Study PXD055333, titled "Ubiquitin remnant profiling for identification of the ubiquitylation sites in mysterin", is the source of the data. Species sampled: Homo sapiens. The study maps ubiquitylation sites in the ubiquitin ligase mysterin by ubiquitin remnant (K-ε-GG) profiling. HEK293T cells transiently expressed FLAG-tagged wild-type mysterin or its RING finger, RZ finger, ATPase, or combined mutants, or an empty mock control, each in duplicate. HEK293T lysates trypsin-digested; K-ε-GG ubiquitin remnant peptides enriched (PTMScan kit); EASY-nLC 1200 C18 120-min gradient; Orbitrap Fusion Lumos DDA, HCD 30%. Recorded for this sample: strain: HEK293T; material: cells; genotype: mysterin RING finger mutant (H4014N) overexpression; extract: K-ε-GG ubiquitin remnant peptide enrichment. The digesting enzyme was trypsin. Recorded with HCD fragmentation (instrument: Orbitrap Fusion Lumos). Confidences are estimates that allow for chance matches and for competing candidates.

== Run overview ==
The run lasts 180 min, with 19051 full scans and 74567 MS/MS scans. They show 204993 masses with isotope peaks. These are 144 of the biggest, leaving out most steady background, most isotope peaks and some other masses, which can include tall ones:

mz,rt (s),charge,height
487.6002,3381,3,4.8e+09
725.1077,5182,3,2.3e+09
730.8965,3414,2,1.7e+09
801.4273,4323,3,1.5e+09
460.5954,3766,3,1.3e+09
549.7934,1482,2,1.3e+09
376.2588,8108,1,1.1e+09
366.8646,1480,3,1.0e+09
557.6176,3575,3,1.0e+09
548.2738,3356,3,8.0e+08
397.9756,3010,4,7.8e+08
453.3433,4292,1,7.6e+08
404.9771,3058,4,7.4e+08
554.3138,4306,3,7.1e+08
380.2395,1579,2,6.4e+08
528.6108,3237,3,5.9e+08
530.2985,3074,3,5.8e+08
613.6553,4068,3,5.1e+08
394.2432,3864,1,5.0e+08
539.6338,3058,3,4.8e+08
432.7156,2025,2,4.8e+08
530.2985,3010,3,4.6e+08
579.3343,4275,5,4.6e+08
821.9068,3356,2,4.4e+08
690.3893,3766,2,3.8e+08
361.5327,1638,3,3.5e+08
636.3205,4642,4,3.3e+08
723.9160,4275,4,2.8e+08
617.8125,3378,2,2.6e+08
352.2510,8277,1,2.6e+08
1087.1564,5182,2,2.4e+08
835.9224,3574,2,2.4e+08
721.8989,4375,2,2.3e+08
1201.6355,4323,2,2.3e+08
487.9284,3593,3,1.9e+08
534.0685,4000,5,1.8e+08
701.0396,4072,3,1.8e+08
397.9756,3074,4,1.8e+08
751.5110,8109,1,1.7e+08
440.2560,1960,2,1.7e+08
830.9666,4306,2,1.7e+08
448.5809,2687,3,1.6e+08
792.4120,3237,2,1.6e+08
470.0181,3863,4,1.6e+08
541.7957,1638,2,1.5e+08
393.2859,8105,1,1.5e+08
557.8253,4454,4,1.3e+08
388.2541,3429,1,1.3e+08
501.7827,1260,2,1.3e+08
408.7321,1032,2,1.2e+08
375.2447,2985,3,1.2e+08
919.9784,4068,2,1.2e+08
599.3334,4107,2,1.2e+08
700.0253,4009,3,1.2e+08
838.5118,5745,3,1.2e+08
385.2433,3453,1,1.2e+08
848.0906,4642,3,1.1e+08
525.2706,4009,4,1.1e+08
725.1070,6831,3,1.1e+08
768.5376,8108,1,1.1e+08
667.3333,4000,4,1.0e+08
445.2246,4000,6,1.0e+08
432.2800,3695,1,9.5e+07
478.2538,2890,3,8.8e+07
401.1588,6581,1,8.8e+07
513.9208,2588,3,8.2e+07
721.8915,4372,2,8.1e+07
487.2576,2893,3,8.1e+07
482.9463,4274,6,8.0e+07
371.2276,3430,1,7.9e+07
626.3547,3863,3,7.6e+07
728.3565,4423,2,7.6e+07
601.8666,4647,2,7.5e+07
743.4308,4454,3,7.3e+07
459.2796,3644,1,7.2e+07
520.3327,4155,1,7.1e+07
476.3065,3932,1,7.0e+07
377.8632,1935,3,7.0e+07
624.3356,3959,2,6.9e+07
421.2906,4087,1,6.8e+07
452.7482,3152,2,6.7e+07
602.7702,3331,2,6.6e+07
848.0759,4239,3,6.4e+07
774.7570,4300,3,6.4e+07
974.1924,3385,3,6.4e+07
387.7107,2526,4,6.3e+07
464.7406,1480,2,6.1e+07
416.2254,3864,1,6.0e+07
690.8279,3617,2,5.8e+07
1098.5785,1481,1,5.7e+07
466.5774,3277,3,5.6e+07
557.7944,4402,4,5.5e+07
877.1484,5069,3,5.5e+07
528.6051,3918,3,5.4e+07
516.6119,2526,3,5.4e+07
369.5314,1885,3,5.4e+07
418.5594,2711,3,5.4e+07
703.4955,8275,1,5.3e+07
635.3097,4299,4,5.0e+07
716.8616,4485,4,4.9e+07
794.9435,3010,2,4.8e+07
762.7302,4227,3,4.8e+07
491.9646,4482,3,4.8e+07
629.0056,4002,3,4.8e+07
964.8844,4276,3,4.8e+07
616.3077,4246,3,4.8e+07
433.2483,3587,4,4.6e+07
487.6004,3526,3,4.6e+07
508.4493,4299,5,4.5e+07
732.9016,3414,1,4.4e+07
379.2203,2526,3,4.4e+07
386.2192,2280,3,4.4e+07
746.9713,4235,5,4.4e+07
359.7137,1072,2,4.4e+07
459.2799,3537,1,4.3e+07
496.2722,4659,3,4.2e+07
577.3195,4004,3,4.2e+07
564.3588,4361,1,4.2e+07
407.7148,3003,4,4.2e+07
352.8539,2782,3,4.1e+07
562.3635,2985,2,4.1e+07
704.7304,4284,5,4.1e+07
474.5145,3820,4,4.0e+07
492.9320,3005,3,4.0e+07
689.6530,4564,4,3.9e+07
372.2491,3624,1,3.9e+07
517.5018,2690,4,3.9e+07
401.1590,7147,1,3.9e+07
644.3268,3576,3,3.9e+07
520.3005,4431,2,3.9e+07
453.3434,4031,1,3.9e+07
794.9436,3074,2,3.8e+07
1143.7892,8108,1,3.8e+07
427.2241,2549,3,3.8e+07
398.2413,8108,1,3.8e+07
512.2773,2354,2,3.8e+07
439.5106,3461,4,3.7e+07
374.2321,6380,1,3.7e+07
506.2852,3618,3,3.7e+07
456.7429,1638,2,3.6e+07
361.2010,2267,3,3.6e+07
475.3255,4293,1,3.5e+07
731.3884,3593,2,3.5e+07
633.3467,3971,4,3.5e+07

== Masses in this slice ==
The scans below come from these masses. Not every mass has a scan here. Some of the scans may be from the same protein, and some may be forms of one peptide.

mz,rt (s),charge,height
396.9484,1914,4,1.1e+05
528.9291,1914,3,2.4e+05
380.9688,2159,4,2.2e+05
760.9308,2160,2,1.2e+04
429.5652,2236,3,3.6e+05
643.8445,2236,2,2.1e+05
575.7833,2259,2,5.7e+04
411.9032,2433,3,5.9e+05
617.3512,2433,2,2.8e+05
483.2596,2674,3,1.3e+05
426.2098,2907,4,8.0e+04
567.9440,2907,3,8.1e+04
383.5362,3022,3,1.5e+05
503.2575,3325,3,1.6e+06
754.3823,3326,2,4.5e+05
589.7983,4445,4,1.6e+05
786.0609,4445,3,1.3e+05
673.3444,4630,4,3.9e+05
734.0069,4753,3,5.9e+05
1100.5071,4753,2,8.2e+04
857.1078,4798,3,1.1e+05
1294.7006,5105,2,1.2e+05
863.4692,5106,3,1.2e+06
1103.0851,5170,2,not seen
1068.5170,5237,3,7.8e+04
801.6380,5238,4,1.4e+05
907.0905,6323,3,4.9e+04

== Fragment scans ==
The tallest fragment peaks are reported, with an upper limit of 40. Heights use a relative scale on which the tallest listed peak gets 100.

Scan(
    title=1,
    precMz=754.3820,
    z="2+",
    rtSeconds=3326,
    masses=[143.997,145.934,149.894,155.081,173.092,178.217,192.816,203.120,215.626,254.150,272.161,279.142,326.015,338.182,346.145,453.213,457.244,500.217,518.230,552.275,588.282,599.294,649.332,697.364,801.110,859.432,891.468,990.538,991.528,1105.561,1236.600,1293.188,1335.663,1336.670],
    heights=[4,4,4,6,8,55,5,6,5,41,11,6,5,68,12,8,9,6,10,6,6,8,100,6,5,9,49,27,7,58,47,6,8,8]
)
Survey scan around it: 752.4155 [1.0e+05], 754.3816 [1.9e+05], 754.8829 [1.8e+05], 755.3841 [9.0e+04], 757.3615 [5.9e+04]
Candidate: ATVMDVK[GG]PVDYR (near certain, 99%)
From: Replication protein A 70 kDa DNA-binding subunit (RPA1, P27694)
Labelled peaks: 155.081 [b2-H2O], 173.092 [b2], 254.150 [b3-H2O], 272.161 [b3], 338.182 [y2], 346.145 [int(VMD)], 453.213 [y3], 457.244 [int(DVK[GG])], 500.217 [b5-H2O], 518.230 [b5], 552.275 [y4], 588.282 [int(MDVK[GG])], 599.294 [b6-H2O], 649.332 [y5], 859.432 [b7], 891.468 [y6], 990.538 [y7], 1105.561 [y8], 1236.600 [y9], 1335.663 [y10], 1336.670 [y10 isotope]

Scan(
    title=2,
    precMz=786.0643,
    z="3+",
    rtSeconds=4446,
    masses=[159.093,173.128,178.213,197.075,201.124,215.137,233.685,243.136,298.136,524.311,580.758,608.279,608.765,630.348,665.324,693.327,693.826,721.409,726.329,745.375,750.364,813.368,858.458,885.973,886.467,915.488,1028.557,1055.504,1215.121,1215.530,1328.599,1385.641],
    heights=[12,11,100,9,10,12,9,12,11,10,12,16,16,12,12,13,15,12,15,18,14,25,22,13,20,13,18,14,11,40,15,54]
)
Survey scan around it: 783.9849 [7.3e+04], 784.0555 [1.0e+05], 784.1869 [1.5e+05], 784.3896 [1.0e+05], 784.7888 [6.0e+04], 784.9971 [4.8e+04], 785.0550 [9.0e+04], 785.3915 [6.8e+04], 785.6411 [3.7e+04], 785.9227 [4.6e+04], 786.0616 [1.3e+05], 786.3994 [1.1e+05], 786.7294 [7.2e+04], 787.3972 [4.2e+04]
Candidate: SKDSLVDIIGIC[Carbamidomethyl]K[GG]SYEDATK (very likely, 90%)
From: Replication protein A 70 kDa DNA-binding subunit (RPA1, P27694)
Labelled peaks: 173.128 [int(SL-CO)], 201.124 [int(SL)], 608.279 [y9++], 630.348 [b6], 693.327 [y11++], 693.826 [y11++ isotope], 726.329 [y6], 745.375 [b7], 813.368 [y7], 858.458 [b8], 1028.557 [b10], 1055.504 [y8], 1215.530 [y9], 1328.599 [y10], 1385.641 [y11]

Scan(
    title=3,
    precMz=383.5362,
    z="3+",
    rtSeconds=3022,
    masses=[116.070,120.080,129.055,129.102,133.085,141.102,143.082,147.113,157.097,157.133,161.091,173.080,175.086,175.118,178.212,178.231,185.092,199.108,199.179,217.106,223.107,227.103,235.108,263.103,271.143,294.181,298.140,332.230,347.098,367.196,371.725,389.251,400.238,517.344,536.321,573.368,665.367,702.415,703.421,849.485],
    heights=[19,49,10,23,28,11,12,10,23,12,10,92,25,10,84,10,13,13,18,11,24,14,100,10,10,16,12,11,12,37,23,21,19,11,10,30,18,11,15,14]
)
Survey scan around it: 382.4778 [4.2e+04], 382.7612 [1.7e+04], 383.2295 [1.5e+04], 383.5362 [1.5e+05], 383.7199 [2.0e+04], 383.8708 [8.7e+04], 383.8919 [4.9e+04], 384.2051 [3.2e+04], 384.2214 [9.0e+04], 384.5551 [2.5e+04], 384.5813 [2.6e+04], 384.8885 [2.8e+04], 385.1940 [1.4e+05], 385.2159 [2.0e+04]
Candidate: DFSPEALK[GG]K (near certain, 99%)
From: Eukaryotic translation initiation factor 3 subunit H (EIF3H, O15372)
Labelled peaks: 120.080 [imm. F], 129.102 [y1-H2O], 147.113 [y1], 235.108 [a2], 263.103 [b2], 298.140 [int(PEA)], 389.251 [y2], 400.238 [y6++], 573.368 [y4], 702.415 [y5]

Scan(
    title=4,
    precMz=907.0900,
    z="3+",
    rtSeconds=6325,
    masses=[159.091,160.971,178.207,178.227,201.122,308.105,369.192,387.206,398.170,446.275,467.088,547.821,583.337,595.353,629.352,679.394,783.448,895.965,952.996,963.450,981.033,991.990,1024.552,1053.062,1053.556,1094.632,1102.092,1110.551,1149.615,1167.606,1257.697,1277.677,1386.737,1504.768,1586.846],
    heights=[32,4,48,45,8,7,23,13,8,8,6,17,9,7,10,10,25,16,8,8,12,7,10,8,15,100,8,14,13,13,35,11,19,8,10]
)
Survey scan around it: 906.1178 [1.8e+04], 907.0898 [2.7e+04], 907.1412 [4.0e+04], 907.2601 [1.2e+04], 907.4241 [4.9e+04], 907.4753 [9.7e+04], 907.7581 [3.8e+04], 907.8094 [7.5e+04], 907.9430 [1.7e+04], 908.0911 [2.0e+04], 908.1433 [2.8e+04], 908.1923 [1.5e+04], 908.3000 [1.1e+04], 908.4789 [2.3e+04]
Candidate: FC[Carbamidomethyl]EDWMQAFLNGAK[GG]GGNPFLFR (toss-up, 60%)
From: Protein Njmu-R1 (C17orf75, Q9HAS0), if the peptide is right
Labelled peaks: 159.091 [imm. W], 308.105 [b2], 679.394 [y5], 1149.615 [y9], 1277.677 [y11]

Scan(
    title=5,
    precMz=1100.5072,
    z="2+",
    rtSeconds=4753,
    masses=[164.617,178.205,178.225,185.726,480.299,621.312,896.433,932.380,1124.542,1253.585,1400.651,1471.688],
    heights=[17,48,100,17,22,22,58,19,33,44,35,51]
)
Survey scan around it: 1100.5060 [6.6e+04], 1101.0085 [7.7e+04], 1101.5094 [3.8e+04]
Candidate: DK[GG]NEQAFEEVFQNANFR (very likely, 90%)
From: Replication protein A 70 kDa DNA-binding subunit (RPA1, P27694)
Labelled peaks: 621.312 [y5], 896.433 [y7], 1124.542 [y9], 1253.585 [y10], 1400.651 [y11], 1471.688 [y12]

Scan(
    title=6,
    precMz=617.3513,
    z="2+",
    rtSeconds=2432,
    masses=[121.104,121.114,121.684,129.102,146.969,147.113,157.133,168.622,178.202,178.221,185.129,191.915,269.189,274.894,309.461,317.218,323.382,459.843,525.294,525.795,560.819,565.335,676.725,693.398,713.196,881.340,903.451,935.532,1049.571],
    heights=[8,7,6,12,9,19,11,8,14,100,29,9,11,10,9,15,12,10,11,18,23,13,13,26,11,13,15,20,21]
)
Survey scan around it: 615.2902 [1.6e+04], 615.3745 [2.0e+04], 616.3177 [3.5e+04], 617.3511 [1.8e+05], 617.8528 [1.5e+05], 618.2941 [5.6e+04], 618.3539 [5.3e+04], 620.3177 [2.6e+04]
Candidate: IANK[GG]QFTAVK (near certain, 99%)
From: Replication protein A 70 kDa DNA-binding subunit (RPA1, P27694)
Labelled peaks: 129.102 [y1-H2O], 147.113 [y1], 157.133 [a2], 185.129 [b2], 317.218 [y3], 525.294 [y8++], 560.819 [y9++], 565.335 [y5], 693.398 [y6], 935.532 [y7], 1049.571 [y8]

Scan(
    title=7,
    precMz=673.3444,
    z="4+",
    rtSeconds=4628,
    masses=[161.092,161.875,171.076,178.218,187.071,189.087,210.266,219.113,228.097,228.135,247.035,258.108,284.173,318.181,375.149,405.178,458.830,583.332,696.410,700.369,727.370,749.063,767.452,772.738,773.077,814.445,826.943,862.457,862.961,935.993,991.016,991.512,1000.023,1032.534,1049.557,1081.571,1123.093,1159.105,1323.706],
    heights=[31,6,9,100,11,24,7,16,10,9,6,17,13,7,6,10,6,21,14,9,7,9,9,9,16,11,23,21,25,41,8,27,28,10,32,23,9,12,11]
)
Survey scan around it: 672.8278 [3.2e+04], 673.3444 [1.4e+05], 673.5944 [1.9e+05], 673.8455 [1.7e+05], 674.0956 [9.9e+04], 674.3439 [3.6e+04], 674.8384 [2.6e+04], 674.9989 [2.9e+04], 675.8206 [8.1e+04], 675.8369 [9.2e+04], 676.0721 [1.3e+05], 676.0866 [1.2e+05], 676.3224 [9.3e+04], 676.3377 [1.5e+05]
Candidate: unknown

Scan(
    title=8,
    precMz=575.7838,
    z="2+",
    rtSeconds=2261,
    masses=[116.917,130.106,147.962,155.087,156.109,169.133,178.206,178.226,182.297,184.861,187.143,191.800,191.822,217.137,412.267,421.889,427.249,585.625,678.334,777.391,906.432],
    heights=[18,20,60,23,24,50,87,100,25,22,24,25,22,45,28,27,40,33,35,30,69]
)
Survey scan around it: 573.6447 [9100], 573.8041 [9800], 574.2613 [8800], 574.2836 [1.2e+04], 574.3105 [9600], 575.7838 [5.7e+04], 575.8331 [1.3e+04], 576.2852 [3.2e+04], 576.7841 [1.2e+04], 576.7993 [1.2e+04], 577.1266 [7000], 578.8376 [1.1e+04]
Candidate: LMEVC[Carbamidomethyl]K[GG]EK (likely, 65%) or LMEVC[Carbamidomethyl]KEK[GG] (long shot, 25%)
The site of the modification is ambiguous.
From: Eukaryotic translation initiation factor 3 subunit H (EIF3H, O15372)
Labelled peaks (first sequence): 217.137 [a2], 678.334 [y4], 777.391 [y5], 906.432 [y6]

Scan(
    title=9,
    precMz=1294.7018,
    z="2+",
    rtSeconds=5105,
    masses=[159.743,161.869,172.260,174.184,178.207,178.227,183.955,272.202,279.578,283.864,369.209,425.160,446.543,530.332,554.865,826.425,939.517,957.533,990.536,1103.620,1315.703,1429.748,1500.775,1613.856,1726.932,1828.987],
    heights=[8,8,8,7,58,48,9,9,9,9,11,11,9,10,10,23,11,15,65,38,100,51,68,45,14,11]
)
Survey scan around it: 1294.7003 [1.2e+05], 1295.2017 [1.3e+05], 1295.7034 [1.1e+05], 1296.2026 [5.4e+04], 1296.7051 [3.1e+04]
Candidate: SLSVLSSSTIIANPDIPEAYK[GG]LR (very likely, 90%)
From: Replication protein A 70 kDa DNA-binding subunit (RPA1, P27694)
Labelled peaks: 369.209 [b4-H2O], 530.332 [y3], 957.533 [b10-H2O], 990.536 [y7], 1103.620 [y8], 1315.703 [y10], 1429.748 [y11], 1500.775 [y12], 1613.856 [y13], 1726.932 [y14]

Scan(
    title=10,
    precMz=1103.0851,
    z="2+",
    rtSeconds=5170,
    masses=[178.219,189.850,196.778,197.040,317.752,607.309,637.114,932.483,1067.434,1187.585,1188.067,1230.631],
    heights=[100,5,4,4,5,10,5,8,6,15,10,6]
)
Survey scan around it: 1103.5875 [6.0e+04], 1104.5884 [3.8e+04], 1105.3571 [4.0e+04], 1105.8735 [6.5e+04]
Relative to scan 9, the neutral mass is about 383.23 Da lighter. Shifted by that mass: that scan's y7 to 607.309 (y5 here), y10 to 932.483 (y8 here), y13 to 1230.631 (y11 here).
Candidate: SLSVLSSSTIIANPDIPEAYK (toss-up, 60%)
From: Replication protein A 70 kDa DNA-binding subunit (RPA1, P27694), if the peptide is right
Labelled peaks: 607.309 [y5], 932.483 [y8], 1230.631 [y11]

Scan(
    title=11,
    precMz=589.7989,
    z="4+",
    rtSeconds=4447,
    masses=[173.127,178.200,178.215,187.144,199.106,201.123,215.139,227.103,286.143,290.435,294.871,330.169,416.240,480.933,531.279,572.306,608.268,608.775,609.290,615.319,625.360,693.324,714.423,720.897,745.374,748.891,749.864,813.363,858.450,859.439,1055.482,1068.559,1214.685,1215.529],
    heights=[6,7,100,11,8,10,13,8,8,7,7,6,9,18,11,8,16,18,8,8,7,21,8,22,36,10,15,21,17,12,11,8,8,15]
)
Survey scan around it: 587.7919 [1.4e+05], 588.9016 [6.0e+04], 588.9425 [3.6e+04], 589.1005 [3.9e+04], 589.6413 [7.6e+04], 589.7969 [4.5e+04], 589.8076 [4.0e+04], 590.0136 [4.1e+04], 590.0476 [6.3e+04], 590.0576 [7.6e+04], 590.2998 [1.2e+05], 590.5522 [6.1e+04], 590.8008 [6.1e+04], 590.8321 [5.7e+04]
Same neutral mass as scan 2, in a different charge state and at about the same time. The peaks in common include scan 2's b7, b8, y7, y9, y9++ and y11++.
Candidate: SKDSLVDIIGIC[Carbamidomethyl]K[GG]SYEDATK (very likely, 90%)
From: Replication protein A 70 kDa DNA-binding subunit (RPA1, P27694)
Labelled peaks: 199.106 [b2-NH3], 531.279 [b5], 608.268 [y9++], 608.775 [y9++ isotope], 693.324 [y11++], 745.374 [b7], 749.864 [y12++], 813.363 [y7], 858.450 [b8], 1215.529 [y9]

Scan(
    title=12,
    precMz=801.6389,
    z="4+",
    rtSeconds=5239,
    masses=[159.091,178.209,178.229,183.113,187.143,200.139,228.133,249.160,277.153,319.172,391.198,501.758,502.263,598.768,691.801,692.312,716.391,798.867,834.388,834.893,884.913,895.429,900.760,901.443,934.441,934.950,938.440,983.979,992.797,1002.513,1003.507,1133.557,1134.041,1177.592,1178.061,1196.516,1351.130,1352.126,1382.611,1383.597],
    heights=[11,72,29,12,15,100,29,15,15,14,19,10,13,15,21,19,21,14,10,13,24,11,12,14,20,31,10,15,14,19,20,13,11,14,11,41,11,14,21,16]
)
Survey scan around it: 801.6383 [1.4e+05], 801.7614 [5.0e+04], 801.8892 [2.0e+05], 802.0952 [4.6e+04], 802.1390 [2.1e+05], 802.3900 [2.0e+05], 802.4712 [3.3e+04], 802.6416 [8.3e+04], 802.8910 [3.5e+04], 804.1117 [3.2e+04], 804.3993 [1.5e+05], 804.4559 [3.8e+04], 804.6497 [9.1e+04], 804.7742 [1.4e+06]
Candidate: NIYLMDTSGK[GG]VVTATLWGEDADKFDGSR (very likely, 90%)
From: Replication protein A 70 kDa DNA-binding subunit (RPA1, P27694)
Labelled peaks: 159.091 [imm. W], 200.139 [a2], 228.133 [b2], 249.160 [int(IY-CO)], 277.153 [int(IY)], 319.172 [y3], 391.198 [b3], 598.768 [y11++], 691.801 [y12++], 798.867 [y14++], 834.388 [y15++], 834.893 [y15++ isotope], 884.913 [y16++], 895.429 [y8], 900.760 [y24+++], 934.441 [y17++], 934.950 [y17++ isotope], 938.440 [b8], 983.979 [y18++], 992.797 [y26+++], 1133.557 [y20++], 1196.516 [y11], 1382.611 [y12]

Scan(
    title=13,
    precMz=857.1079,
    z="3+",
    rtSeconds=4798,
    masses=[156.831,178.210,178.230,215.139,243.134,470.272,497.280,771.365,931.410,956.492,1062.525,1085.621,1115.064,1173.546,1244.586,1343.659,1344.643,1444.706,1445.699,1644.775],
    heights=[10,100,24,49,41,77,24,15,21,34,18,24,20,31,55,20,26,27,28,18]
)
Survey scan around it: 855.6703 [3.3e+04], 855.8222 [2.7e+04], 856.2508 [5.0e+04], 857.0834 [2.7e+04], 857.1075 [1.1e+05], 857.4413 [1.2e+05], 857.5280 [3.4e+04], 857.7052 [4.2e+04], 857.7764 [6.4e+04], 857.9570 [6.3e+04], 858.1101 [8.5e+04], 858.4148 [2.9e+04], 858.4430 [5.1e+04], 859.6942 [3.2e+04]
Candidate: EIVSQTGPISLTVAK[GG]C[Carbamidomethyl]WDPTPR (very likely, 90%)
From: Isoform 2 of Segment polarity protein dishevelled homolog DVL-1 (DVL1, O14640-2) (or a close relative)
Labelled peaks: 215.139 [a2], 243.134 [b2], 470.272 [y4], 931.410 [y7], 956.492 [y16++], 1062.525 [y18-NH3++], 1173.546 [y8], 1244.586 [y9], 1343.659 [y10], 1444.706 [y11], 1445.699 [y11 isotope]

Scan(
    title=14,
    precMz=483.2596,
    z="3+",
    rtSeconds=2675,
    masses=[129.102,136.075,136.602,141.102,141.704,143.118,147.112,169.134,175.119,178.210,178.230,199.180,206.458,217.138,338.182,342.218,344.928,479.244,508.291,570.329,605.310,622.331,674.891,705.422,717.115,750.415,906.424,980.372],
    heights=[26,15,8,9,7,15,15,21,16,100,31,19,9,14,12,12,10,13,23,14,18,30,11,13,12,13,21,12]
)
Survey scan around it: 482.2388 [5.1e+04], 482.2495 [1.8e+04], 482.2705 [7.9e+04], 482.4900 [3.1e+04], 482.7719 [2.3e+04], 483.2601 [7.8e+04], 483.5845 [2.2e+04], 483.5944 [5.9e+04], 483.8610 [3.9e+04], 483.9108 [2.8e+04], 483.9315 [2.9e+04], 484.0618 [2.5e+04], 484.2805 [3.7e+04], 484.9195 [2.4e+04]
Candidate: K[GG]VIDQQNGLYR (near certain, 99%)
From: Replication protein A 70 kDa DNA-binding subunit (RPA1, P27694)
Labelled peaks: 136.075 [imm. Y], 175.119 [y1], 338.182 [y2], 342.218 [b2], 508.291 [y4], 570.329 [b4], 605.310 [y5-NH3], 622.331 [y5]

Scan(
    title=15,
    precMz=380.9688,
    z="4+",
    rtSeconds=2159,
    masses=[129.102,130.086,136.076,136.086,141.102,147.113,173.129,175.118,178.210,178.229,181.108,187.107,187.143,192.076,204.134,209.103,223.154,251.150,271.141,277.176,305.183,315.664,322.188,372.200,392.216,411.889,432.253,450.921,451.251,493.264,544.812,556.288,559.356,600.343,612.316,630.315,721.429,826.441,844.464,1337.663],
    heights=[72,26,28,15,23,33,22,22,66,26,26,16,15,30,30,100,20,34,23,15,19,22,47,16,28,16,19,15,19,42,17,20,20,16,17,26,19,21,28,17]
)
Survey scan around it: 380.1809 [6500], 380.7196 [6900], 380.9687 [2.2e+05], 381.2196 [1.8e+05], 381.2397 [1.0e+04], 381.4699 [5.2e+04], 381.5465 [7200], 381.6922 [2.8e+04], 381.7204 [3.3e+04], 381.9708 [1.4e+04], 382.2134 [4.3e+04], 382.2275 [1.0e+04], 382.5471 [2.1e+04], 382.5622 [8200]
Candidate: LAHLK[GG]TIHTSTGK (near certain, 99%)
From: Delta(14)-sterol reductase LBR (LBR, Q14739)
Labelled peaks: 129.102 [y1-H2O], 130.086 [y1-NH3], 147.113 [y1], 187.107 [y2-NH3], 204.134 [y2], 305.183 [y3], 315.664 [y6++], 322.188 [b3], 372.200 [y7++], 392.216 [y4], 493.264 [y5], 600.343 [y10++], 612.316 [y6-H2O], 630.315 [y6], 826.441 [y8-H2O], 844.464 [y8]

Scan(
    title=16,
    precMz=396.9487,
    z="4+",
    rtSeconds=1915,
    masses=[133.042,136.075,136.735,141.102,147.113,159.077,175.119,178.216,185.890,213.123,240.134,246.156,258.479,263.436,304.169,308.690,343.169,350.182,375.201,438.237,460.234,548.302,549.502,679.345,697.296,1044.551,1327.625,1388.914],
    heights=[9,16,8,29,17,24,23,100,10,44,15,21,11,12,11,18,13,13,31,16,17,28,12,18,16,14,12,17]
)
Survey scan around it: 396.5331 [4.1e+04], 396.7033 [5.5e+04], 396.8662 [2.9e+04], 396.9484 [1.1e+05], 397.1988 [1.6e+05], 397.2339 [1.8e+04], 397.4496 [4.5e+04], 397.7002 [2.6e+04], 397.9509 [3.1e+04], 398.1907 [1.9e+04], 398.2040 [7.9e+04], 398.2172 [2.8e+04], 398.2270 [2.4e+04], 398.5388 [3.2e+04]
Candidate: SASASHQADIK[GG]EAR (very likely, 90%)
From: Delta(14)-sterol reductase LBR (LBR, Q14739)
Labelled peaks: 159.077 [b2], 175.119 [y1], 246.156 [y2], 375.201 [y3], 1044.551 [y8]

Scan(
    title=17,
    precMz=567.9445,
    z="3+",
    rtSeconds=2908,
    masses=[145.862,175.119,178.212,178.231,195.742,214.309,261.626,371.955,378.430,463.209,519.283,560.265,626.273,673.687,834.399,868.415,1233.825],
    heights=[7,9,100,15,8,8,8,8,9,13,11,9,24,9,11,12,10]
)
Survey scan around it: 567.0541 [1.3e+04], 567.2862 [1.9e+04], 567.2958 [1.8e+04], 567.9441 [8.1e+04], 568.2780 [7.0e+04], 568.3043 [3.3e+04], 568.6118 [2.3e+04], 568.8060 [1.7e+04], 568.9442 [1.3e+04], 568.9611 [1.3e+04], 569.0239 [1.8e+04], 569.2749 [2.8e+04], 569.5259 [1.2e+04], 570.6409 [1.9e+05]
Candidate: KYGVAWEK[GG]YC[Carbamidomethyl]QR (very likely, 90%)
From: Delta(14)-sterol reductase LBR (LBR, Q14739)
Labelled peaks: 175.119 [y1], 463.209 [y3], 519.283 [b5], 626.273 [y4], 834.399 [b7], 868.415 [y5]

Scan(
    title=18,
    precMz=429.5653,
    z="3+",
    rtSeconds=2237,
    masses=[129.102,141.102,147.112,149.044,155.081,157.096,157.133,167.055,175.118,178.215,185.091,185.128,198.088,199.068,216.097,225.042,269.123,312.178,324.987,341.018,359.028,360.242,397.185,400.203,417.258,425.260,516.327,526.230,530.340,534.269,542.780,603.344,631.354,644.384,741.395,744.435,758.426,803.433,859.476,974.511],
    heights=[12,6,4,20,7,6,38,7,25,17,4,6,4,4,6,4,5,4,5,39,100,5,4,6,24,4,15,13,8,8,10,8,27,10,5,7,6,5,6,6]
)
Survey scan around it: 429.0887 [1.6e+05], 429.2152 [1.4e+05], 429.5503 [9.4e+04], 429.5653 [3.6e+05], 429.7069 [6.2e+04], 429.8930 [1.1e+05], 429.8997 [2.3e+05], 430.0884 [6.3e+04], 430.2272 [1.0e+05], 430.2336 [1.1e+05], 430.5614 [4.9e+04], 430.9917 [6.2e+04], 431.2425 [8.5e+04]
Candidate: AIQDTNNLK[GG]R (near certain, 99%)
From: Protein Njmu-R1 (C17orf75, Q9HAS0)
Labelled peaks: 157.133 [a2], 175.118 [y1], 185.128 [b2], 417.258 [y2], 530.340 [y3], 542.780 [y8-H2O++], 644.384 [y4], 741.395 [y5-NH3], 758.426 [y5], 859.476 [y6], 974.511 [y7]

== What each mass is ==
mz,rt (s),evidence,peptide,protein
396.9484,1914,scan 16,SASASHQADIK[GG]EAR,LBR
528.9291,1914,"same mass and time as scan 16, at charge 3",SASASHQADIK[GG]EAR,LBR
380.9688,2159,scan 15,LAHLK[GG]TIHTSTGK,LBR
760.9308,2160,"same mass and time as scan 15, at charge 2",LAHLK[GG]TIHTSTGK,LBR
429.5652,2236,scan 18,AIQDTNNLK[GG]R,C17orf75
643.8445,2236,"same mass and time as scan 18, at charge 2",AIQDTNNLK[GG]R,C17orf75
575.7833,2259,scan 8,LMEVC[Carbamidomethyl]K[GG]EK (site uncertain),EIF3H
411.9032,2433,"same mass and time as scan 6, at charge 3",IANK[GG]QFTAVK,RPA1
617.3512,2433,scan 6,IANK[GG]QFTAVK,RPA1
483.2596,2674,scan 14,K[GG]VIDQQNGLYR,RPA1
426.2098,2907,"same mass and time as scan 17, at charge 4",KYGVAWEK[GG]YC[Carbamidomethyl]QR,LBR
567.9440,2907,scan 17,KYGVAWEK[GG]YC[Carbamidomethyl]QR,LBR
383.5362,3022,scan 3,DFSPEALK[GG]K,EIF3H
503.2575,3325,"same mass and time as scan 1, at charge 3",ATVMDVK[GG]PVDYR,RPA1
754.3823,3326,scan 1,ATVMDVK[GG]PVDYR,RPA1
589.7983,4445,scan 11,SKDSLVDIIGIC[Carbamidomethyl]K[GG]SYEDATK,RPA1
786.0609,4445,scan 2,SKDSLVDIIGIC[Carbamidomethyl]K[GG]SYEDATK,RPA1
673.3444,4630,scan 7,not assigned,-
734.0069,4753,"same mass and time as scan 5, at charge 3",DK[GG]NEQAFEEVFQNANFR,RPA1
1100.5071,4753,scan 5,DK[GG]NEQAFEEVFQNANFR,RPA1
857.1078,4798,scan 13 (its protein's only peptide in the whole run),EIVSQTGPISLTVAK[GG]C[Carbamidomethyl]WDPTPR,DVL1 (or a close relative) (rests on one peptide)
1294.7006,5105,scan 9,SLSVLSSSTIIANPDIPEAYK[GG]LR,RPA1
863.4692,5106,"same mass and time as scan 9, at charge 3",SLSVLSSSTIIANPDIPEAYK[GG]LR,RPA1
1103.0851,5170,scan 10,SLSVLSSSTIIANPDIPEAYK (uncertain),"RPA1, if the peptide is right"
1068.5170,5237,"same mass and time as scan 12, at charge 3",NIYLMDTSGK[GG]VVTATLWGEDADKFDGSR,RPA1
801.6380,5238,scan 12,NIYLMDTSGK[GG]VVTATLWGEDADKFDGSR,RPA1
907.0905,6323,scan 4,FC[Carbamidomethyl]EDWMQAFLNGAK[GG]GGNPFLFR (uncertain),"C17orf75, if the peptide is right"

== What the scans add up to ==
- Scans 1, 2, 5, 6, 9, 11, 12 and 14: 7 peptides of Replication protein A 70 kDa DNA-binding subunit (RPA1, P27694). These scans cover residues 264-273, 312-331, 345-372, 390-412, 489-499, 552-568 and 589-600 of its 616 residues. Scan 10 may belong here too.
- Scans 3 and 8: 2 peptides of Eukaryotic translation initiation factor 3 subunit H (EIF3H, O15372). These scans cover residues 173-189 of its 352 residues.
- Scans 15, 16 and 17: 3 peptides of Delta(14)-sterol reductase LBR (LBR, Q14739). These scans cover residues 97-110, 520-532 and 594-605 of its 615 residues.